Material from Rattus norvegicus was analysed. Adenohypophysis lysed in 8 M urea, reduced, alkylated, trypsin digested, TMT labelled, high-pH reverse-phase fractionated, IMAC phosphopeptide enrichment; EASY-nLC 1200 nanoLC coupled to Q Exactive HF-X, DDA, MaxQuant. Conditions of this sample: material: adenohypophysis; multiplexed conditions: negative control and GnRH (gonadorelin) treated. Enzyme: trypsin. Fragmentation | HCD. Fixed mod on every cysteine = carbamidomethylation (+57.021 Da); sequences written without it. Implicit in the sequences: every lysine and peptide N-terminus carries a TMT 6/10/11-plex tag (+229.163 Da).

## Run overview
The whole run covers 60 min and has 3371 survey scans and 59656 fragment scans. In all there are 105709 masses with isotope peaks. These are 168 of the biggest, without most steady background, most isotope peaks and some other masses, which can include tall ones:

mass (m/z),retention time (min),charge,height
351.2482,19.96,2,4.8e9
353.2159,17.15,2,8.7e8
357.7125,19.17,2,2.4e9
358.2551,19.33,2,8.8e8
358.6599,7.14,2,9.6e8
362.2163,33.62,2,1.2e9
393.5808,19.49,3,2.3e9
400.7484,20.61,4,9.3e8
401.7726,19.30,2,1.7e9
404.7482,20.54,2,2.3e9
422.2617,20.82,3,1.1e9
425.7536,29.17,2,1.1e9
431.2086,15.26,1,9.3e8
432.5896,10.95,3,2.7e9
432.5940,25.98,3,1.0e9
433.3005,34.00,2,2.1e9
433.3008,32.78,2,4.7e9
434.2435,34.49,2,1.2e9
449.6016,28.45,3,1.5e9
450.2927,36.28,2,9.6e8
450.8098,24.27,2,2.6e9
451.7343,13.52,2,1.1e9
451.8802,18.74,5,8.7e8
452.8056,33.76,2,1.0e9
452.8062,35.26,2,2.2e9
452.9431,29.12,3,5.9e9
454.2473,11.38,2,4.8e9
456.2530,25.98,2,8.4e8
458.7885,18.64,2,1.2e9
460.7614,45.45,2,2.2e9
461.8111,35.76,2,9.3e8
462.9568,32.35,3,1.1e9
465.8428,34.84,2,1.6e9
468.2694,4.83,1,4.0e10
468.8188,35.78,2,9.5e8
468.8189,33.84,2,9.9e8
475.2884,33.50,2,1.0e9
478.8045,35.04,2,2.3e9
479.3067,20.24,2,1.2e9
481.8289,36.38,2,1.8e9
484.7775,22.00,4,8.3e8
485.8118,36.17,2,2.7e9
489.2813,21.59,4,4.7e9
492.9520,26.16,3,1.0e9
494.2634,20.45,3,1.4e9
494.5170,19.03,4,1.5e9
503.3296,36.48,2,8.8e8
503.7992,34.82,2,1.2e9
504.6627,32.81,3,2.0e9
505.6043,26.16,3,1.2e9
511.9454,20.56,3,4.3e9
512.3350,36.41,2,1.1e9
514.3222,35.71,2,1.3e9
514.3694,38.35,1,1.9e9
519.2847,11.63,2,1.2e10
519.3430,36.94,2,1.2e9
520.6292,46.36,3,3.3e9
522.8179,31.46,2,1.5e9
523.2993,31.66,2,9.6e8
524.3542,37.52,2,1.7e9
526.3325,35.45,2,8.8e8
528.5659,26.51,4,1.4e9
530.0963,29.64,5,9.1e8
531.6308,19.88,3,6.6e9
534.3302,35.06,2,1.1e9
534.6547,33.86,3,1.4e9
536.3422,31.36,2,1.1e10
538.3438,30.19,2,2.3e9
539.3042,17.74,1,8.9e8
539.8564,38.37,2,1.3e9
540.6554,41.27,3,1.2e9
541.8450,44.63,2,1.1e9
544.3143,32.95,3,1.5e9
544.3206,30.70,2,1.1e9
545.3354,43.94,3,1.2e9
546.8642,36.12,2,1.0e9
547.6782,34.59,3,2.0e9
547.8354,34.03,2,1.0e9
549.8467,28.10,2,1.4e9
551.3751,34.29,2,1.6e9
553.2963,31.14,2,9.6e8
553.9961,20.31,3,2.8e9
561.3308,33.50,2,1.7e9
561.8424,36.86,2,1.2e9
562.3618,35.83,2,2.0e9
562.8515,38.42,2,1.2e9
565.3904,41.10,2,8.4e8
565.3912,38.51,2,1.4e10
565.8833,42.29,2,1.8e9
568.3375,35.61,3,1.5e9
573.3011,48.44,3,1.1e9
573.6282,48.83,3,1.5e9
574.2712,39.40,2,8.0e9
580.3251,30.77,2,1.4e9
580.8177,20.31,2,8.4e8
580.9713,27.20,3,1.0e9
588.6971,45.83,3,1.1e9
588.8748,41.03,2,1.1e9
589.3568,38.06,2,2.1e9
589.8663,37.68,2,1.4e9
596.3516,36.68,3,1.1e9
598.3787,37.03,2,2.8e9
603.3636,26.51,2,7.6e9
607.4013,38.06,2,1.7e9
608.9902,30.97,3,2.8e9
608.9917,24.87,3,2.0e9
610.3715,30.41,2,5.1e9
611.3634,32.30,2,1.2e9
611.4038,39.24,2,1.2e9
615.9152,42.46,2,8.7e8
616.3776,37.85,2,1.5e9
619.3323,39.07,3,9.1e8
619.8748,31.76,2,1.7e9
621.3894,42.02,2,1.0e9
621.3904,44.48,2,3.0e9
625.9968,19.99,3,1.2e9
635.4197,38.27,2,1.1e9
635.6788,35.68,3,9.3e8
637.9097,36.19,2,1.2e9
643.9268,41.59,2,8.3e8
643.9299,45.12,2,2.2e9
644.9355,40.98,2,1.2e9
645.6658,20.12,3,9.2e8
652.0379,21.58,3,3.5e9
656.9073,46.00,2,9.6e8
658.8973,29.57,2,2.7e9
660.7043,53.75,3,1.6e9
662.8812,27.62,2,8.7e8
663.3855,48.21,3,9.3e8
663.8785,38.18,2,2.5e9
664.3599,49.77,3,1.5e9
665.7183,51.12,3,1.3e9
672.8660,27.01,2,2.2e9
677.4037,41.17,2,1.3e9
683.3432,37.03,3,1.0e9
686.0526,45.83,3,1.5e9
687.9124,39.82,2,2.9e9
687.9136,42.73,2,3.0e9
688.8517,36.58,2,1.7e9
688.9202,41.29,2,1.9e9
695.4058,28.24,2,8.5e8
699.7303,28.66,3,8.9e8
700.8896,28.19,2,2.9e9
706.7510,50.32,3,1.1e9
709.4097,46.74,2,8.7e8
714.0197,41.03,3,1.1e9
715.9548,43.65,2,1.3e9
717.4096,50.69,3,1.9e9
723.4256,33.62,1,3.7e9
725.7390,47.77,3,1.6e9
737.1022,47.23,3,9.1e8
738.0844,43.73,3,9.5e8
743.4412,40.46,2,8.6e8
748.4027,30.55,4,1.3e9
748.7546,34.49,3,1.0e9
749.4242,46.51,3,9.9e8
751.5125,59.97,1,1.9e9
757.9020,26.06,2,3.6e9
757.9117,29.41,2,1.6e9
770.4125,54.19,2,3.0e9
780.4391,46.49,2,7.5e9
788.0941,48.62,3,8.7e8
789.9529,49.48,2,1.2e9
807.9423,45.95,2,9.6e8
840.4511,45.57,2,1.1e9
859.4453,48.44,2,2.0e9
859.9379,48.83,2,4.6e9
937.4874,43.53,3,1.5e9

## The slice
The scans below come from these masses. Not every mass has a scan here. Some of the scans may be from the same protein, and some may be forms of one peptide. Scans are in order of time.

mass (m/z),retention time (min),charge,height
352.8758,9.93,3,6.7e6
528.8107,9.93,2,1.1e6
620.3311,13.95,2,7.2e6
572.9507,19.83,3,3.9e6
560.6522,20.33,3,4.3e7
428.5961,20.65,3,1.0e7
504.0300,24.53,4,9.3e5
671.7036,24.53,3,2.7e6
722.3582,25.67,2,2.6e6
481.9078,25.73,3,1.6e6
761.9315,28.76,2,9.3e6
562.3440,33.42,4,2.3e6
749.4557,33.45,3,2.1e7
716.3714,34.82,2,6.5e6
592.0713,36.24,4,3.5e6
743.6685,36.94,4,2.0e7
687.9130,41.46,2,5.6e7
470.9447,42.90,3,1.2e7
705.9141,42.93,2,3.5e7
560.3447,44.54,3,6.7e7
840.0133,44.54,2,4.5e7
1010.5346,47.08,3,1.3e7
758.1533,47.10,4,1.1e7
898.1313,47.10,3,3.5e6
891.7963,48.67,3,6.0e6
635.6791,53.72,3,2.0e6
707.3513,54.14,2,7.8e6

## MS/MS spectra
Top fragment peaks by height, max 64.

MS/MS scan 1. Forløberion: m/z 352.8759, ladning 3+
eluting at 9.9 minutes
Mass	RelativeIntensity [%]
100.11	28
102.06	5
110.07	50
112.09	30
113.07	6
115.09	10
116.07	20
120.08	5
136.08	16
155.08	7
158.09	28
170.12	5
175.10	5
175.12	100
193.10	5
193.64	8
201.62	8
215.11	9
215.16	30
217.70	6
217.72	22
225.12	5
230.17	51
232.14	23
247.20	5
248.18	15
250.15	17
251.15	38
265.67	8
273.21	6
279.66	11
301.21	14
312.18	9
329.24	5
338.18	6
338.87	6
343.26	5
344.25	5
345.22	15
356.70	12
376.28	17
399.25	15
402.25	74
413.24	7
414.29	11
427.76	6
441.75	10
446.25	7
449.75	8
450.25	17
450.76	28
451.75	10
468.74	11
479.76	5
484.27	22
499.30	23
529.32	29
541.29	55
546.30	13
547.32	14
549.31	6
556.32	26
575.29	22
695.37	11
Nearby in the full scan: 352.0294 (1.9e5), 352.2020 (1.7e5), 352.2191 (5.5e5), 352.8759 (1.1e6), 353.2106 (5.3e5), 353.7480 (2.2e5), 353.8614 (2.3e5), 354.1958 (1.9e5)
Call: RDGPGLGR
Est. probability: 0.99
Marked peaks:
- 112.09: Imm-R-17
- 155.08: int GP
- 158.09: y1-17
- 175.12: y1
- 193.64: b1^2
- 215.11: y2-17
- 230.17: cleaved tag
- 232.14: y2
- 250.15: y5^2
- 251.15: b2^2
- 279.66: b3^2
- 345.22: y3
- 356.70: b5^2
- 402.25: y4
- 413.24: b6^2
- 441.75: b7^2
- 484.27: b2-17
- 499.30: y5
- 541.29: b3-17
- 556.32: y6
- 695.37: b5-17

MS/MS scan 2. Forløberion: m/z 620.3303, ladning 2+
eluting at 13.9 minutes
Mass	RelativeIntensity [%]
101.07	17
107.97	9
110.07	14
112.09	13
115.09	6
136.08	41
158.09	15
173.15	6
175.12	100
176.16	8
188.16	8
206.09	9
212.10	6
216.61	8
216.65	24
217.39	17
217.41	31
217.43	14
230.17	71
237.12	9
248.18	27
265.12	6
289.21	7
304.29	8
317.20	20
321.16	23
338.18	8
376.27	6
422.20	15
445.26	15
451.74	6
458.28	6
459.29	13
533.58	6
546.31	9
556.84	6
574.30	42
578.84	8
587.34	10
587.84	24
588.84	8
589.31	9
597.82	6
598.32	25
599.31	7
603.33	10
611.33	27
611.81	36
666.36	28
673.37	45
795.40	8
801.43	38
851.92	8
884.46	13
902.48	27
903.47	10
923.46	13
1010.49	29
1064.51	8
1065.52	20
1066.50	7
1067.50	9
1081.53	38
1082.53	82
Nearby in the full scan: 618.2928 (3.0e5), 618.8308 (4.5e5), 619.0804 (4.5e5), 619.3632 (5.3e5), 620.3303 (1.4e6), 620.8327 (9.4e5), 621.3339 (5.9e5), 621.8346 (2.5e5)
Call: SQEVQTYR
Est. probability: 0.99
Marked peaks:
- 101.07: Imm-Q
- 112.09: Imm-R-17
- 136.08: Imm-Y
- 158.09: y1-17
- 175.12: y1
- 230.17: cleaved tag
- 237.12: int TY-28
- 265.12: int TY
- 289.21: a1
- 317.20: b1
- 321.16: y2-17
- 338.18: y2
- 422.20: y3-17
- 445.26: b2
- 546.31: a3
- 574.30: b3
- 611.33: precursor-18^2
- 611.81: precursor-17^2
- 666.36: y5
- 673.37: b4
- 795.40: y6
- 801.43: b5
- 884.46: b6-18
- 902.48: b6
- 923.46: y7

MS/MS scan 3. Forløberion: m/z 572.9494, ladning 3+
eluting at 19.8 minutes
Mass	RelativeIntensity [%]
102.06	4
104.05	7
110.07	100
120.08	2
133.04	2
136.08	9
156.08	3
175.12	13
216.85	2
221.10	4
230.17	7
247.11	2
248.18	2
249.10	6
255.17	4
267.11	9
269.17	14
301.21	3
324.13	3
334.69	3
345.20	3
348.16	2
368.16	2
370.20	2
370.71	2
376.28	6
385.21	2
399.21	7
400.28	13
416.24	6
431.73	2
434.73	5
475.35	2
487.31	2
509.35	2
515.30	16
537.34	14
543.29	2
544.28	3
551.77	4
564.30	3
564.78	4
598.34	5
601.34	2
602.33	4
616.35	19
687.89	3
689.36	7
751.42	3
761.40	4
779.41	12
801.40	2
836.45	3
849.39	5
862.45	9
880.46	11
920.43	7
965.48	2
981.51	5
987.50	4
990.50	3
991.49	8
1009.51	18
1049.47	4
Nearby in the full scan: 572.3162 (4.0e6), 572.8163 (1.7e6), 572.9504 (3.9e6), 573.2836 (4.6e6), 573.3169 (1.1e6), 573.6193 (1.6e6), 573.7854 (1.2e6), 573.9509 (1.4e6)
Call: AVHMEACSGQLER
Est. probability: 0.99
Marked peaks:
- 102.06: Imm-E
- 104.05: Imm-M
- 110.07: Imm-H
- 133.04: Imm-C(cam)
- 175.12: y1
- 230.17: cleaved tag
- 269.17: b3^2
- 301.21: b1
- 334.69: b4^2
- 399.21: b5^2
- 400.28: b2
- 434.73: b6^2
- 537.34: b3
- 602.33: y5
- 689.36: y6
- 779.41: b5-18
- 849.39: y7
- 920.43: y8
- 1049.47: y9

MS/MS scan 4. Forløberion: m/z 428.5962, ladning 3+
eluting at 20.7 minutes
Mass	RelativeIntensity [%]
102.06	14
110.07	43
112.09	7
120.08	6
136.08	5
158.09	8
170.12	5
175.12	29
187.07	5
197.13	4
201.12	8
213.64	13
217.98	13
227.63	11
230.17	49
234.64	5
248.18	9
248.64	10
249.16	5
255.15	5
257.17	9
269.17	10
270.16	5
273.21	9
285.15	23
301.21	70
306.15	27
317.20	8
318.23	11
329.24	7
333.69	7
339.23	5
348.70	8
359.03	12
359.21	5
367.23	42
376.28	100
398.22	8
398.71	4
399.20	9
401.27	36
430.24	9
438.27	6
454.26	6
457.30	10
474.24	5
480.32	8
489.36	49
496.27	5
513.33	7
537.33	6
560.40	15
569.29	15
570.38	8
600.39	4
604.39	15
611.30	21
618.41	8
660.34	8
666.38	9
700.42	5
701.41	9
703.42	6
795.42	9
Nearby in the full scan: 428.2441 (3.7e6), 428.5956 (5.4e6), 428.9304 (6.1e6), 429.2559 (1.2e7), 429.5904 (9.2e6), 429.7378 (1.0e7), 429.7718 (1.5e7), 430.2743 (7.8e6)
Call: HLGEEIK
Est. probability: 0.99
Marked peaks:
- 102.06: Imm-E
- 110.07: Imm-H
- 230.17: cleaved tag
- 269.17: b3^2
- 333.69: b4^2
- 339.23: a1
- 367.23: b1
- 376.28: y1
- 398.22: b5^2
- 480.32: b2
- 489.36: y2
- 537.33: b3
- 600.39: y3-18
- 618.41: y3
- 666.38: b4
- 795.42: b5

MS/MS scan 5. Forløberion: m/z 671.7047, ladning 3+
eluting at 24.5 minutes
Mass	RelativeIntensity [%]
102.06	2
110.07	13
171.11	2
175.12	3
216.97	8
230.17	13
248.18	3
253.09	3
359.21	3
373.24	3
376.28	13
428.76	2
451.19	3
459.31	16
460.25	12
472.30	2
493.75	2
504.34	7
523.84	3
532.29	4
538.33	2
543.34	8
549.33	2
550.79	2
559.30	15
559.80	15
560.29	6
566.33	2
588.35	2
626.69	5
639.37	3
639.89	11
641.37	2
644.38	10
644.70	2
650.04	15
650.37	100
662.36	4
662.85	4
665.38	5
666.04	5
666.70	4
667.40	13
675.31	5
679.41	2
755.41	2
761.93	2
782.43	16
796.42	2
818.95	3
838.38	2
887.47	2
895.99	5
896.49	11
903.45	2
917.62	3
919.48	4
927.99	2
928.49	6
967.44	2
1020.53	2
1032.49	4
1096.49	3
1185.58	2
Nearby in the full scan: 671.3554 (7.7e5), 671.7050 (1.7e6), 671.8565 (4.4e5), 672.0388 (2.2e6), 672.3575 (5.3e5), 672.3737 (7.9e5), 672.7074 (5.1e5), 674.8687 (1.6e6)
Call: M(ox)NFAEEEPSKK
Est. probability: 0.90
Marked peaks:
- 102.06: Imm-E
- 230.17: cleaved tag
- 376.28: y1
- 459.31: y4^2
- 523.84: y5^2
- 588.35: y6^2
- 650.37: precursor-64^3
- 761.93: y9^2
- 818.95: y10^2
- 838.38: b5
- 903.45: b6-64
- 917.62: y4
- 967.44: b6
- 1032.49: b7-64
- 1096.49: b7

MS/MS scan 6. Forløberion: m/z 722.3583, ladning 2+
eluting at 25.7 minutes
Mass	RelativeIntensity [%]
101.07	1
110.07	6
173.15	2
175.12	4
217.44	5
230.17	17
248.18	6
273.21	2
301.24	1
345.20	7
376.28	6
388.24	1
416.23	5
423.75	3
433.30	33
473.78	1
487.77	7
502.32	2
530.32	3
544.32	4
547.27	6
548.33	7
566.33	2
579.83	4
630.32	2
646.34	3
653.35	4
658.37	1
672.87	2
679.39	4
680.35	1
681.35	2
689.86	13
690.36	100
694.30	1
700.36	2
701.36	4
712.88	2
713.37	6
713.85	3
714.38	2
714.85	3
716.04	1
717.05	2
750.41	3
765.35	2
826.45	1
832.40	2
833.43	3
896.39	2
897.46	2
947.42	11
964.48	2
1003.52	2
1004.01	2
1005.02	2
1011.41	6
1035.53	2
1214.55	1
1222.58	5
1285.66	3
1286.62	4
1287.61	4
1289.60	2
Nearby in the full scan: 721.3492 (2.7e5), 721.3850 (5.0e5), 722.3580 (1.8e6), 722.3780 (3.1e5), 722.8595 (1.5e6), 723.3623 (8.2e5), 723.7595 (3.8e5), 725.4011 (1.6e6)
Call: DAMM(ox)AMN(deam)GK
Est. probability: 0.98
Marked peaks:
- 230.17: cleaved tag
- 345.20: b1
- 376.28: y1
- 388.24: a2
- 416.23: b2
- 433.30: y2
- 530.32: y3-18
- 547.27: b3
- 548.33: y3
- 690.36: precursor-64^2
- 694.30: b4
- 713.85: precursor-17^2
- 750.41: y5
- 765.35: b5
- 896.39: b6
- 947.42: b7-64
- 964.48: y7-64
- 1011.41: b7

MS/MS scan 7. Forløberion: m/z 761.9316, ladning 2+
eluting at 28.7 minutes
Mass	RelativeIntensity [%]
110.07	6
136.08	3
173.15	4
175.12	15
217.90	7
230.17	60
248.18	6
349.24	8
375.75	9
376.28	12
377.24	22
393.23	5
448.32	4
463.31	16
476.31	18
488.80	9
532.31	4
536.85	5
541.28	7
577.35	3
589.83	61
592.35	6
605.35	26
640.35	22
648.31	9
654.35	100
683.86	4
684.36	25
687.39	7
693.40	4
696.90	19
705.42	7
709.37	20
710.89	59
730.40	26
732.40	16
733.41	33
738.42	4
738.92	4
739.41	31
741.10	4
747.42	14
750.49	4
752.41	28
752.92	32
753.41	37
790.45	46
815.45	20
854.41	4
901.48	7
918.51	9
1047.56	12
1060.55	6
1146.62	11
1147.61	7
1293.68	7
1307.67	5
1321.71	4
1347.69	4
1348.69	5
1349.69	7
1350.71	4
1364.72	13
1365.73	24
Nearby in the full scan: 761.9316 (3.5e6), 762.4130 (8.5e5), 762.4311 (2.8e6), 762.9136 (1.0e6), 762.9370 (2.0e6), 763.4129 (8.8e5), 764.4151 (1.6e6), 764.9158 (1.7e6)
Call: FVEQPTESK
Est. probability: 0.99
Marked peaks:
- 230.17: cleaved tag
- 349.24: a1
- 376.28: y1
- 377.24: b1
- 448.32: a2
- 463.31: y2
- 476.31: b2
- 577.35: a3
- 592.35: y3
- 605.35: b3
- 693.40: y4
- 705.42: a4
- 733.41: b4
- 752.92: precursor-18^2
- 753.41: precursor-17^2
- 790.45: y5
- 901.48: y6-17
- 918.51: y6
- 1047.56: y7
- 1060.55: b7
- 1146.62: y8

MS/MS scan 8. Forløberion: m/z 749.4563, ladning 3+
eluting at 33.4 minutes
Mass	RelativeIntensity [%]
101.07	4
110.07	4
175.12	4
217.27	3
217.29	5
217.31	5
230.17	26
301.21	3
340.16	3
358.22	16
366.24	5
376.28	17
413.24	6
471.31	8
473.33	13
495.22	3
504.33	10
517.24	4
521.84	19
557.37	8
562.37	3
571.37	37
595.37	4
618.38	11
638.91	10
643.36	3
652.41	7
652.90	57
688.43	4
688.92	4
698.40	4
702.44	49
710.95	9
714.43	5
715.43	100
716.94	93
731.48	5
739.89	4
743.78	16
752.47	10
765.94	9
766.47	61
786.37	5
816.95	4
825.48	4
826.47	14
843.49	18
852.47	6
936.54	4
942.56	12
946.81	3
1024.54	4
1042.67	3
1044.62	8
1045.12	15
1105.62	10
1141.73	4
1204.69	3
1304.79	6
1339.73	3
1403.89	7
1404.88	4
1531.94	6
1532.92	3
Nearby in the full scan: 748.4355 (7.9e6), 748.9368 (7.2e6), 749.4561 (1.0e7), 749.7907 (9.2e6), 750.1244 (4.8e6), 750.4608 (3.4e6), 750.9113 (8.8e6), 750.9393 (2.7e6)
Call: SGKPLTVYVQPNQK
Est. probability: 0.99
Marked peaks:
- 101.07: Imm-Q
- 230.17: cleaved tag
- 340.16: int QPN
- 358.22: y4^2
- 366.24: b3^2
- 376.28: y1
- 471.31: b5^2
- 504.33: y2
- 521.84: b6^2
- 562.37: b7-18^2
- 571.37: b7^2
- 618.38: y3
- 652.90: b8^2
- 698.40: y4-17
- 702.44: b9^2
- 715.43: y4
- 731.48: b3
- 743.78: precursor-17^3
- 766.47: b10^2
- 826.47: y5-17
- 843.49: y5
- 942.56: y6
- 1042.67: b6
- 1105.62: y7
- 1141.73: b7
- 1204.69: y8
- 1304.79: b8
- 1531.94: b10

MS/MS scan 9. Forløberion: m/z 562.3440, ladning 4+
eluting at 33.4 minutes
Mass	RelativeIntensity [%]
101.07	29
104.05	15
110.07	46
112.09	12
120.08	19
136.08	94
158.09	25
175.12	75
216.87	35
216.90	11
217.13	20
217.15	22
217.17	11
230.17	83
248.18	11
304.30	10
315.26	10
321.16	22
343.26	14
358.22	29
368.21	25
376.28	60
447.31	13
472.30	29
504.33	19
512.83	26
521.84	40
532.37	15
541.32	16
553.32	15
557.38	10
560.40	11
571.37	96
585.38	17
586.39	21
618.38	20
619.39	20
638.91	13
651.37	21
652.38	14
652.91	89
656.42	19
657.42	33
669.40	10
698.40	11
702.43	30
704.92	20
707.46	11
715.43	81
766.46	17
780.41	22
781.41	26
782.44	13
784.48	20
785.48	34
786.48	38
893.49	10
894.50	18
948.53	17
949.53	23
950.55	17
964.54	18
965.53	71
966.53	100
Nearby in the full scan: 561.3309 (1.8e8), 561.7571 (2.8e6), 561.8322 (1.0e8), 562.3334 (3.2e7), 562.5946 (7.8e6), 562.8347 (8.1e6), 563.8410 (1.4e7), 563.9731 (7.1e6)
The same neutral mass as scan 8, in a different charge state and at about the same time. Recurring here: that scan's b8^2, b9^2, b10^2, y1, y2, y3, y4 and y4^2.
Call: SGKPLTVYVQPNQK
Est. probability: 0.99
Marked peaks:
- 101.07: Imm-Q
- 136.08: Imm-Y
- 230.17: cleaved tag
- 358.22: y4^2
- 376.28: y1
- 504.33: y2
- 512.83: b6-18^2
- 521.84: b6^2
- 553.32: y7^2
- 571.37: b7^2
- 618.38: y3
- 652.91: b8^2
- 698.40: y4-17
- 702.43: b9^2
- 715.43: y4
- 766.46: b10^2

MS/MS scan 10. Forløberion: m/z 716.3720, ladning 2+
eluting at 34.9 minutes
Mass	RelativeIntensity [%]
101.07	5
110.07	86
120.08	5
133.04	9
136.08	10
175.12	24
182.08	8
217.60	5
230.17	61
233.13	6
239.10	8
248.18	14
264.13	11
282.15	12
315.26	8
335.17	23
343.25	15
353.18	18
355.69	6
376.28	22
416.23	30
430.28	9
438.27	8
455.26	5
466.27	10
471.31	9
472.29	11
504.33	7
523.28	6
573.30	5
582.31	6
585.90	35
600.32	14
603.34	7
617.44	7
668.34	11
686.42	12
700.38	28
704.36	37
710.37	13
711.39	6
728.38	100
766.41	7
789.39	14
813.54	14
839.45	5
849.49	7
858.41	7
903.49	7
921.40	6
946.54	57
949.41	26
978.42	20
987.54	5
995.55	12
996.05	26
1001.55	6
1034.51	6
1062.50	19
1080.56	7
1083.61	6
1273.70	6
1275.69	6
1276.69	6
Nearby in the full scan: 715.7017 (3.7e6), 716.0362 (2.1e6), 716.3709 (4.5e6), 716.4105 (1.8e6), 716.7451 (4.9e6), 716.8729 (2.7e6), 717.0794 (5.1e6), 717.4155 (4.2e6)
Call: ADPSQPPSALGY
Est. probability: 0.99
Marked peaks:
- 101.07: Imm-Q
- 136.08: Imm-Y
- 182.08: y1
- 230.17: cleaved tag
- 239.10: y2
- 264.13: int PPS-18
- 282.15: int PPS
- 353.18: int PPSA
- 416.23: b2
- 466.27: int PPSAL
- 582.31: b4-18
- 600.32: b4
- 700.38: a5
- 704.36: y7
- 710.37: b5-18
- 728.38: b5
- 1080.56: b9

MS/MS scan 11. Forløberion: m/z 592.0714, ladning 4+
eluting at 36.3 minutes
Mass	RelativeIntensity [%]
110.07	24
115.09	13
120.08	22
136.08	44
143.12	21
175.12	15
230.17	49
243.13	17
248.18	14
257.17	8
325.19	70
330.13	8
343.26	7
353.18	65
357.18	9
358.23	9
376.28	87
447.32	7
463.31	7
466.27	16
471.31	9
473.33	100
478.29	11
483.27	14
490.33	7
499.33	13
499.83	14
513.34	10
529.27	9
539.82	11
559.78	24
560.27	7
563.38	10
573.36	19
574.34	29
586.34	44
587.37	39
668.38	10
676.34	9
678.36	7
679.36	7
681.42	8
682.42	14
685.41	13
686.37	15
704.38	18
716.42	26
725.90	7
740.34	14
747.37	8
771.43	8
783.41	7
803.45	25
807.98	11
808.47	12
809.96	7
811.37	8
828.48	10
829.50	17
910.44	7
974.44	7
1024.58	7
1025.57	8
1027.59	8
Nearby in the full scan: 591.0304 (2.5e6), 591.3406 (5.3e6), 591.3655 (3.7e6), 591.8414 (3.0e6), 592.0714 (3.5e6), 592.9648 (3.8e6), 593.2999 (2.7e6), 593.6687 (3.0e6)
Call: QLDVNDDGSILHSDLHK selected as M+1
Est. probability: 0.99
Marked peaks:
- 110.07: Imm-H
- 230.17: cleaved tag
- 257.17: y2^2
- 358.23: b1
- 376.28: y1
- 471.31: b2
- 483.27: y6^2
- 513.34: y2
- 539.82: y7^2
- 586.34: b3
- 668.38: y10^2
- 685.41: b4
- 725.90: y11^2
- 783.41: y12^2
- 828.48: y5

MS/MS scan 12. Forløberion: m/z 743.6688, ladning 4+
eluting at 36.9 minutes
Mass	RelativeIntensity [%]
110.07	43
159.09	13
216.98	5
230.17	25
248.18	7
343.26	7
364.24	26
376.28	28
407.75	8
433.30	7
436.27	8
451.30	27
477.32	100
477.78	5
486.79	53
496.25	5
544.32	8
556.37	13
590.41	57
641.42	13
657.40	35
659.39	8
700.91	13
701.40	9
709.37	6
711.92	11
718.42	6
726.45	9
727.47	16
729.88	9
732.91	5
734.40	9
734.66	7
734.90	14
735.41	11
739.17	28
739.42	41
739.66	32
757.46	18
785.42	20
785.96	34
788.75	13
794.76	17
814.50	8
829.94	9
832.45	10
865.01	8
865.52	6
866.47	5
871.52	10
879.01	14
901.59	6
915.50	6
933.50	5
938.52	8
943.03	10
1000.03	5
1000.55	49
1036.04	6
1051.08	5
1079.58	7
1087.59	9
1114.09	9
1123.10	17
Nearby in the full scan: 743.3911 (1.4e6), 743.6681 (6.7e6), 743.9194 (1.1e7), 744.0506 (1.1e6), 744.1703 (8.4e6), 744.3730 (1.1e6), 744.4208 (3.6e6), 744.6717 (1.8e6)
Call: SQVKP(ox)IADSLGWQDTGSHITK
Est. probability: 0.50
Marked peaks:
- 110.07: Imm-H
- 159.09: Imm-W
- 230.17: cleaved tag
- 364.24: y4^2
- 376.28: y1
- 407.75: y5^2
- 436.27: y6^2
- 451.30: b4^2
- 477.32: y2
- 477.78: y7-18^2
- 486.79: y7^2
- 590.41: y3
- 657.40: b8^2
- 700.91: b9^2
- 727.47: y4
- 729.88: y11^2
- 739.17: precursor-18^4
- 739.42: precursor-17^4
- 739.66: precursor-17^4 isotope
- 757.46: b10^2
- 785.96: b11^2
- 794.76: b18^3
- 814.50: y5
- 829.94: y13^2
- 832.45: b19^3
- 871.52: y6
- 879.01: b12^2
- 901.59: b4
- 943.03: b13^2
- 1000.55: b14^2
- 1036.04: y17^2
- 1051.08: b15^2
- 1079.58: b16^2
- 1087.59: y8
- 1114.09: b17-18^2
- 1123.10: b17^2

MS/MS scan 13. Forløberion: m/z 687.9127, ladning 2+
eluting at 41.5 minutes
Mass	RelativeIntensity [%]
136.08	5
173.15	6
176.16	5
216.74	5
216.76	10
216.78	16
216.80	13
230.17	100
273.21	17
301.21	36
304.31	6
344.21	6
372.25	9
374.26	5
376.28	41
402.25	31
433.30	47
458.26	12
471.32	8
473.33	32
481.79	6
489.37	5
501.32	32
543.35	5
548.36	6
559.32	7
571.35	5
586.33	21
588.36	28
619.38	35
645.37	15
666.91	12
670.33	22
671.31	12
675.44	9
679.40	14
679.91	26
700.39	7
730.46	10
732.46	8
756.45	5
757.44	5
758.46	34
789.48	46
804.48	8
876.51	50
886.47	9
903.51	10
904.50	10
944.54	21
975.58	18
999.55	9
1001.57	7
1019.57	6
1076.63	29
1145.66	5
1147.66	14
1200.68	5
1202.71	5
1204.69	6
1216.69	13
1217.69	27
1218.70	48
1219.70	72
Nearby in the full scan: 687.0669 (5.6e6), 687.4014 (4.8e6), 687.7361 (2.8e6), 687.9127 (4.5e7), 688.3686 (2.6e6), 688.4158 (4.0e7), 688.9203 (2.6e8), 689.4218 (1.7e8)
Call: NNIEWLK
Est. probability: 0.90
Marked peaks:
- 230.17: cleaved tag
- 344.21: b1
- 376.28: y1
- 458.26: b2
- 489.37: y2
- 543.35: a3
- 675.44: y3
- 679.40: precursor-17^2
- 700.39: b4
- 804.48: y4
- 886.47: b5
- 999.55: b6

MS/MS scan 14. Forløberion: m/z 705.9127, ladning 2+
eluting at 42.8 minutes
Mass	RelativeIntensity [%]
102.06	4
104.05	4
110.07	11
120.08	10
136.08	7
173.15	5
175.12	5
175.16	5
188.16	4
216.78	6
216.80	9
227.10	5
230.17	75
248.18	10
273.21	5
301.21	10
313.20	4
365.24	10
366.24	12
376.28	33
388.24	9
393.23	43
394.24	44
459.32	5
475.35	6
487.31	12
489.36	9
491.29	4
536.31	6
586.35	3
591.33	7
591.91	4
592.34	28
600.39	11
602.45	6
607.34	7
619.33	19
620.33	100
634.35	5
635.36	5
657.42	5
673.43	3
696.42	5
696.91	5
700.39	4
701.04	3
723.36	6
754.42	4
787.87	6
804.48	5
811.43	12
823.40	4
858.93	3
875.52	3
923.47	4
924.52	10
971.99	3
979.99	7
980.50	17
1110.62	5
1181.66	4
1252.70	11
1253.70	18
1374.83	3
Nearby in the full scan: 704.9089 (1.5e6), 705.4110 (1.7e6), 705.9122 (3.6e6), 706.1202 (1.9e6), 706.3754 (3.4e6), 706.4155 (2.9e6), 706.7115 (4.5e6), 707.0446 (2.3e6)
Call: ASVLGFACK
Est. probability: 0.99
Marked peaks:
- 120.08: Imm-F
- 230.17: cleaved tag
- 273.21: a1
- 301.21: b1
- 376.28: y1
- 388.24: b2
- 459.32: a3
- 487.31: b3
- 536.31: y2
- 600.39: b4
- 607.34: y3
- 657.42: b5
- 696.91: precursor-18^2
- 754.42: y4
- 804.48: b6
- 811.43: y5
- 875.52: b7
- 924.52: y6
- 1110.62: y8

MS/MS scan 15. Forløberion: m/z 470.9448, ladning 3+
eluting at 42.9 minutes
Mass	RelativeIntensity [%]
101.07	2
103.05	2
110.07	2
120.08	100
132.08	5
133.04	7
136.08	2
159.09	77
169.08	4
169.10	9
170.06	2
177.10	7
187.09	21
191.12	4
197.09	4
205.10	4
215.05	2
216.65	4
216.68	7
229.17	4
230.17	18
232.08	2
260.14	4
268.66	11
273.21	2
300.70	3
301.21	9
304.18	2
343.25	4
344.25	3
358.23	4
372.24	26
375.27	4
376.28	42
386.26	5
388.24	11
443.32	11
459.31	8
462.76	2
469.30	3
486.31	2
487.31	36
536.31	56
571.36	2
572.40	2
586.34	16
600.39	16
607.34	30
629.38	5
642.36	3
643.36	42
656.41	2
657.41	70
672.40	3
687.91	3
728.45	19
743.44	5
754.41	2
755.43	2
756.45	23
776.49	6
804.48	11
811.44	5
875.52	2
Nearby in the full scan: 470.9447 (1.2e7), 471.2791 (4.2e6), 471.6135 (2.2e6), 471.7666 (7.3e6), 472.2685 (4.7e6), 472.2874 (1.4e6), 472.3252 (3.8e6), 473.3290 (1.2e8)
Same neutral mass as scan 14, at another charge and at about the same time. Recurring here: that scan's b5, b6, b7, y1, y2, y3, y4 and y5.
Call: ASVLGFACK
Est. probability: 0.99
Marked peaks:
- 120.08: Imm-F
- 133.04: Imm-C(cam)
- 177.10: int GF-28
- 205.10: int GF
- 230.17: cleaved tag
- 232.08: int AC
- 260.14: y2-17^2
- 268.66: y2^2
- 273.21: a1
- 301.21: b1
- 304.18: y3^2
- 376.28: y1
- 388.24: b2
- 459.31: a3
- 462.76: y6^2
- 469.30: b3-18
- 487.31: b3
- 536.31: y2
- 572.40: a4
- 600.39: b4
- 607.34: y3
- 657.41: b5
- 754.41: y4
- 804.48: b6
- 811.44: y5
- 875.52: b7

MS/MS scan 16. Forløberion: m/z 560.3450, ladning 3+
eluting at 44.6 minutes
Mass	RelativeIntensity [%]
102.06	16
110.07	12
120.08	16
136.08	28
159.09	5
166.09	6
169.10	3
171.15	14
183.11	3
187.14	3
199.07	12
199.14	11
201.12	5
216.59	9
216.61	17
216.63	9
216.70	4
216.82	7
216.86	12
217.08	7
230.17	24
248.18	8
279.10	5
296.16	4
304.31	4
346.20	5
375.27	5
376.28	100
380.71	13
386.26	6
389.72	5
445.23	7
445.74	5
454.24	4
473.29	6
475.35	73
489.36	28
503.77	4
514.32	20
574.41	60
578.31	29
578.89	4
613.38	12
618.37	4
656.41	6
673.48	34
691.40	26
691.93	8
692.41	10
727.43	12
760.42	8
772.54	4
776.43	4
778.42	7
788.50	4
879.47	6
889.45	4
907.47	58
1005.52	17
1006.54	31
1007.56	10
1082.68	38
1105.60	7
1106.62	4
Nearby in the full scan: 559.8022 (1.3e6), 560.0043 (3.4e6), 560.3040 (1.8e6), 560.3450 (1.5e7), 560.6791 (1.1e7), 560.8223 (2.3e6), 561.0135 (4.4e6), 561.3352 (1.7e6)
Call: YGQISEVVVVK
Est. probability: 0.99
Marked peaks:
- 102.06: Imm-E
- 136.08: Imm-Y
- 171.15: int VV-28
- 183.11: int IS-18
- 199.07: int SE-18
- 199.14: int VV
- 201.12: int IS
- 217.08: int SE
- 230.17: cleaved tag
- 376.28: y1
- 475.35: y2
- 574.41: y3
- 578.31: b3
- 673.48: y4
- 691.40: b4
- 760.42: b5-18
- 772.54: y5
- 778.42: b5
- 879.47: a6
- 889.45: b6-18
- 907.47: b6
- 1006.54: b7
- 1105.60: b8

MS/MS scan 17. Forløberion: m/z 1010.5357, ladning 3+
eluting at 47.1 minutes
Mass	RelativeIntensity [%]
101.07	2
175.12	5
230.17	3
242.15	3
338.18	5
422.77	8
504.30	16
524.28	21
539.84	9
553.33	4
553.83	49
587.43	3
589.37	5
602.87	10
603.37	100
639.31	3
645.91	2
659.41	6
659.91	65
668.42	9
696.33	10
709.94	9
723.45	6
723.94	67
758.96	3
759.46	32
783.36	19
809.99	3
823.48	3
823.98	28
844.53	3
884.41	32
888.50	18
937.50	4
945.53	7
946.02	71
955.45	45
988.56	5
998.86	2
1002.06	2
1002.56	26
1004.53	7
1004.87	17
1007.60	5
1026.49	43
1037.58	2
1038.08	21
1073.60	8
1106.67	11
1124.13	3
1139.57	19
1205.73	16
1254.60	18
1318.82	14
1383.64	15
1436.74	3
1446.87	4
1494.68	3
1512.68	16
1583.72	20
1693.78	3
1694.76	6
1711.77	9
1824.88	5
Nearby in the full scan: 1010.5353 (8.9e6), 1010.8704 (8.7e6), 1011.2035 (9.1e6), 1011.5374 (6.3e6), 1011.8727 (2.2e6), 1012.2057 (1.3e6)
Call: KQEYVVIQAEEDLAATSGDSVYR
Est. probability: 0.99
Marked peaks:
- 101.07: Imm-Q
- 175.12: y1
- 230.17: cleaved tag
- 242.15: int IQ
- 338.18: y2
- 422.77: b3^2
- 504.30: b4^2
- 524.28: y4
- 553.83: b5^2
- 587.43: b1
- 603.37: b6^2
- 639.31: y5
- 659.91: b7^2
- 696.33: y6
- 723.94: b8^2
- 759.46: b9^2
- 783.36: y7
- 823.98: b10^2
- 844.53: b3
- 884.41: y8
- 888.50: b11^2
- 937.50: b12-17^2
- 946.02: b12^2
- 955.45: y9
- 1002.56: b13^2
- 1004.53: precursor-18^3
- 1004.87: precursor-17^3
- 1007.60: b4
- 1026.49: y10
- 1038.08: b14^2
- 1073.60: b15^2
- 1106.67: b5
- 1124.13: b16^2
- 1139.57: y11
- 1205.73: b6
- 1254.60: y12
- 1318.82: b7
- 1383.64: y13
- 1446.87: b8
- 1494.68: y14-18
- 1512.68: y14
- 1583.72: y15
- 1693.78: y16-18
- 1694.76: y16-17
- 1711.77: y16
- 1824.88: y17

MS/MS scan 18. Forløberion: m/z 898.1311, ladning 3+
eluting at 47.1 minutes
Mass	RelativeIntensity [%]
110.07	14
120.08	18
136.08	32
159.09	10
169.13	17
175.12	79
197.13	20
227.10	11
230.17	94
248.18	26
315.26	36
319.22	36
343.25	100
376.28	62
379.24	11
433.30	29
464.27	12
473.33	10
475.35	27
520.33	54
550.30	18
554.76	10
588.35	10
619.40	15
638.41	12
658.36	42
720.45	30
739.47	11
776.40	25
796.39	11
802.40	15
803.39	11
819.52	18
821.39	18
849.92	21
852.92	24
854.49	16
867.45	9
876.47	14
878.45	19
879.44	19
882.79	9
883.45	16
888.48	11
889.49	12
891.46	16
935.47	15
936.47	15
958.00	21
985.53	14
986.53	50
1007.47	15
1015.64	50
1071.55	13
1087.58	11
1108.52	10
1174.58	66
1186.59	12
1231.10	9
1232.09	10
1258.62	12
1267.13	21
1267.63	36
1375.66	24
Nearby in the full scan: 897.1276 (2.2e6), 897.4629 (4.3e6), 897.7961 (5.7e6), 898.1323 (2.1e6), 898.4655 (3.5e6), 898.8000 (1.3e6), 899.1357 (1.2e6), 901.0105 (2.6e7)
Call: EVM(ox)DTWTSQMGYPVVTVSGK selected as M+3
Est. probability: 0.99
Marked peaks:
- 136.08: Imm-Y
- 159.09: Imm-W
- 230.17: cleaved tag
- 376.28: y1
- 433.30: y2
- 520.33: y3
- 619.40: y4
- 720.45: y5
- 803.39: b5-18
- 819.52: y6
- 821.39: b5
- 891.46: precursor-17^3
- 985.53: y16^2
- 1007.47: b6
- 1015.64: y8
- 1108.52: b7

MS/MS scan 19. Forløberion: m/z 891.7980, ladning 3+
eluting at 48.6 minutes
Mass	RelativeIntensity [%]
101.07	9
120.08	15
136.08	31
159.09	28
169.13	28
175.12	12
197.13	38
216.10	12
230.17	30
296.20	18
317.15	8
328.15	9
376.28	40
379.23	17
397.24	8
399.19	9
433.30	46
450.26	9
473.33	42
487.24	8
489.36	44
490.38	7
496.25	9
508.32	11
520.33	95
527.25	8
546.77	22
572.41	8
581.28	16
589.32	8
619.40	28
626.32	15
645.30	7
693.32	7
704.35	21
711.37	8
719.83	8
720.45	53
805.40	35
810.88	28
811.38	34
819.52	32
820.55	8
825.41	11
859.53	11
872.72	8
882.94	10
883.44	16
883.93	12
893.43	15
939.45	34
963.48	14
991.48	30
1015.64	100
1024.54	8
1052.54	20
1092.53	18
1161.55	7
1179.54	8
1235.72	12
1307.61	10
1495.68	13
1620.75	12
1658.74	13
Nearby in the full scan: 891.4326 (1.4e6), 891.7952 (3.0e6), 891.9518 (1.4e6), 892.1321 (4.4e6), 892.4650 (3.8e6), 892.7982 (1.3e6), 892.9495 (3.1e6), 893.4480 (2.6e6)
Call: EVMDTWTSQMGYPVVTVSGK
Est. probability: 0.99
Marked peaks:
- 101.07: Imm-Q
- 136.08: Imm-Y
- 159.09: Imm-W
- 169.13: int PV-28
- 197.13: int PV
- 216.10: int SQ
- 230.17: cleaved tag
- 296.20: int PVV
- 376.28: y1
- 397.24: int PVVT
- 433.30: y2
- 508.32: y8^2
- 520.33: y3
- 589.32: b3
- 619.40: y4
- 704.35: b4
- 720.45: y5
- 805.40: b5
- 819.52: y6
- 963.48: a6
- 991.48: b6
- 1015.64: y8
- 1092.53: b7
- 1161.55: b8-18
- 1235.72: y10
- 1307.61: b9
- 1495.68: b11
- 1658.74: b12

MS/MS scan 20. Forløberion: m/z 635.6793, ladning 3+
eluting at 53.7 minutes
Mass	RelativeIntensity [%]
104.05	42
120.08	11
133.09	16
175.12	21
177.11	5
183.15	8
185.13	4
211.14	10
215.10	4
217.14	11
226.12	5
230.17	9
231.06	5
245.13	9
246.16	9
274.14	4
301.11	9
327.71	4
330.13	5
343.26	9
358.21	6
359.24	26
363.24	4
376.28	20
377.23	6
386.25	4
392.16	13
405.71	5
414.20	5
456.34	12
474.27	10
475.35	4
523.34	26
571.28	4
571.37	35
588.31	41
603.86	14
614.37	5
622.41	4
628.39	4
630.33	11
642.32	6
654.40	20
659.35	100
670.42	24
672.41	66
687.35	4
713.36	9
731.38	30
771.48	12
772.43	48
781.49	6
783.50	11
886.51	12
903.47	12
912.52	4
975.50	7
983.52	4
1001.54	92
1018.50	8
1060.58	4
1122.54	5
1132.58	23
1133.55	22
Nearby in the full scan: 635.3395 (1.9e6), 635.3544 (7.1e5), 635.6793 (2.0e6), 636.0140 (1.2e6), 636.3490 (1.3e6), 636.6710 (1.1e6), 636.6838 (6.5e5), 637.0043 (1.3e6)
Call: EDGVTPFM(ox)IFFK
Est. probability: 0.90
Marked peaks:
- 104.05: Imm-M
- 120.08: Imm-F
- 230.17: cleaved tag
- 376.28: y1
- 392.16: int PFM(ox)
- 523.34: y2
- 630.33: b4
- 670.42: y3
- 713.36: b5-18
- 731.38: b5
- 783.50: y4
- 975.50: b7
- 1060.58: y6-17
- 1122.54: b8
Apparently also in the isolation window: LLDTVDDMLANDIAR (3+), giving y1 175.12, y2 246.16, y3 359.24, b2 456.34, y4 474.27, b3 571.37, y5 588.31, y6 659.35, b4 672.41, b5 771.48, y7 772.43, b6 886.51, y8 903.47, b7 1001.54, y9 1018.50, b8 1132.58

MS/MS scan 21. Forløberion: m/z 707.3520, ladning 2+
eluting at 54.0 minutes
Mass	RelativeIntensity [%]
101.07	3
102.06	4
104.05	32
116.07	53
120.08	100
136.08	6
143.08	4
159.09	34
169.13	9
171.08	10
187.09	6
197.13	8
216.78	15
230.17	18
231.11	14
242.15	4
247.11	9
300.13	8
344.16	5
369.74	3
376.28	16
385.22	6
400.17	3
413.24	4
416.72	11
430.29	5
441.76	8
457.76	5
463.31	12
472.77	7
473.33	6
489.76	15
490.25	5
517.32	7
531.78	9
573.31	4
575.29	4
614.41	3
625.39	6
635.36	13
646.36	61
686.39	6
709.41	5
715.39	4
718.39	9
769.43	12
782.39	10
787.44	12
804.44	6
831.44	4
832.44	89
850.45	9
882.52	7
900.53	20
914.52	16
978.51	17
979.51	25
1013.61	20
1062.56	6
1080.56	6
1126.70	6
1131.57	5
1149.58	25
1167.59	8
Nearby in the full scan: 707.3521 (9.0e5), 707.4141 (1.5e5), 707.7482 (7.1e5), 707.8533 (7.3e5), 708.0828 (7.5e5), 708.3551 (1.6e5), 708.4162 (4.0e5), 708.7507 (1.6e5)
Call: SISEWFTSMP
Est. probability: 0.99
Marked peaks:
- 102.06: Imm-E
- 104.05: Imm-M
- 116.07: y1
- 120.08: Imm-F
- 159.09: Imm-W
- 230.17: cleaved tag
- 247.11: y2
- 430.29: b2
- 517.32: b3
- 646.36: b4
- 832.44: b5
- 979.51: b6
- 1062.56: b7-18
- 1080.56: b7
- 1149.58: b8-18
- 1167.59: b8

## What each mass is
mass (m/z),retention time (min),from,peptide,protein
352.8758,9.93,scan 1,RDGPGLGR,Sirt1
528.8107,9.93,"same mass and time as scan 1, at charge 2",RDGPGLGR,Sirt1
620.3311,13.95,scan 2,SQEVQTYR,Sirt1
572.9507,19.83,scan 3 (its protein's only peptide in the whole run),AVHMEACSGQLER,Efcab7 (rests on one peptide)
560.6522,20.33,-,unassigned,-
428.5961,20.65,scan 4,HLGEEIK,Ccdc149
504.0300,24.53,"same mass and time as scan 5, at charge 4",M(ox)NFAEEEPSKK,Enpep
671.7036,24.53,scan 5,M(ox)NFAEEEPSKK,Enpep
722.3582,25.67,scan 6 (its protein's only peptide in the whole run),DAMM(ox)AMN(deam)GK,Cirbp (rests on one peptide)
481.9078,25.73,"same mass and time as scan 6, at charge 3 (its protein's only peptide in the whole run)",DAMM(ox)AMN(deam)GK,Cirbp (rests on one peptide)
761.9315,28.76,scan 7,FVEQPTESK,Ccdc149
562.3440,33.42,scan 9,SGKPLTVYVQPNQK,Enpep
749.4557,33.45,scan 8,SGKPLTVYVQPNQK,Enpep
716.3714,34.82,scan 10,ADPSQPPSALGY,Enpep
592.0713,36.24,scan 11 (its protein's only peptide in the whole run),QLDVNDDGSILHSDLHK selected as M+1,Efcab7 (rests on one peptide)
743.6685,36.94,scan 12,SQVKP(ox)IADSLGWQDTGSHITK (only a guess),"Enpep, if the peptide is right"
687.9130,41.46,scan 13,NNIEWLK,Enpep
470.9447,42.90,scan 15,ASVLGFACK,Enpep
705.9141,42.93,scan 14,ASVLGFACK,Enpep
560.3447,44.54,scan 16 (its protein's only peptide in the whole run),YGQISEVVVVK,Cirbp (rests on one peptide)
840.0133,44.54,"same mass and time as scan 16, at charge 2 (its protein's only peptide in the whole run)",YGQISEVVVVK,Cirbp (rests on one peptide)
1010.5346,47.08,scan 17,KQEYVVIQAEEDLAATSGDSVYR,Enpep
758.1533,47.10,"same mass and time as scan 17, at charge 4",KQEYVVIQAEEDLAATSGDSVYR,Enpep
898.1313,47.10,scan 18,EVM(ox)DTWTSQMGYPVVTVSGK selected as M+3,Enpep
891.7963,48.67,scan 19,EVMDTWTSQMGYPVVTVSGK,Enpep
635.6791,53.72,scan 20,EDGVTPFM(ox)IFFK,Tpt1
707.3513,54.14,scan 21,SISEWFTSMP,Enpep

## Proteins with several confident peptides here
- Scans 1 and 2: 2 peptides of protein acetyllysine N-acetyltransferase (Sirt1, A0A8I6AMW7). These scans cover residues 38-45 and 535-542 of its 702 residues.
- Scans 3 and 11: 2 peptides of EF-hand calcium binding domain 7 (Efcab7, A0A8I5Y0R4). These scans cover residues 113-129 and 517-529 of its 615 residues.
- Scans 4 and 7: 2 peptides of Coiled-coil domain containing 149 (Ccdc149, A0A8I6ARX4). These scans cover residues 118-124 and 387-395 of its 543 residues.
- Scans 5, 8, 9, 10, 13, 14, 15, 17, 18, 19 and 21: 8 peptides of Glutamyl aminopeptidase (Enpep, P50123). These scans cover residues 1-11, 157-179, 295-308, 525-544, 558-569, 737-745, 925-931 and 936-945 of its 945 residues. Scan 12 may belong here too.
- Scans 6 and 16: 2 peptides of Cold-inducible RNA-binding protein (Cirbp, P60825). These scans cover residues 29-39 and 62-70 of its 172 residues.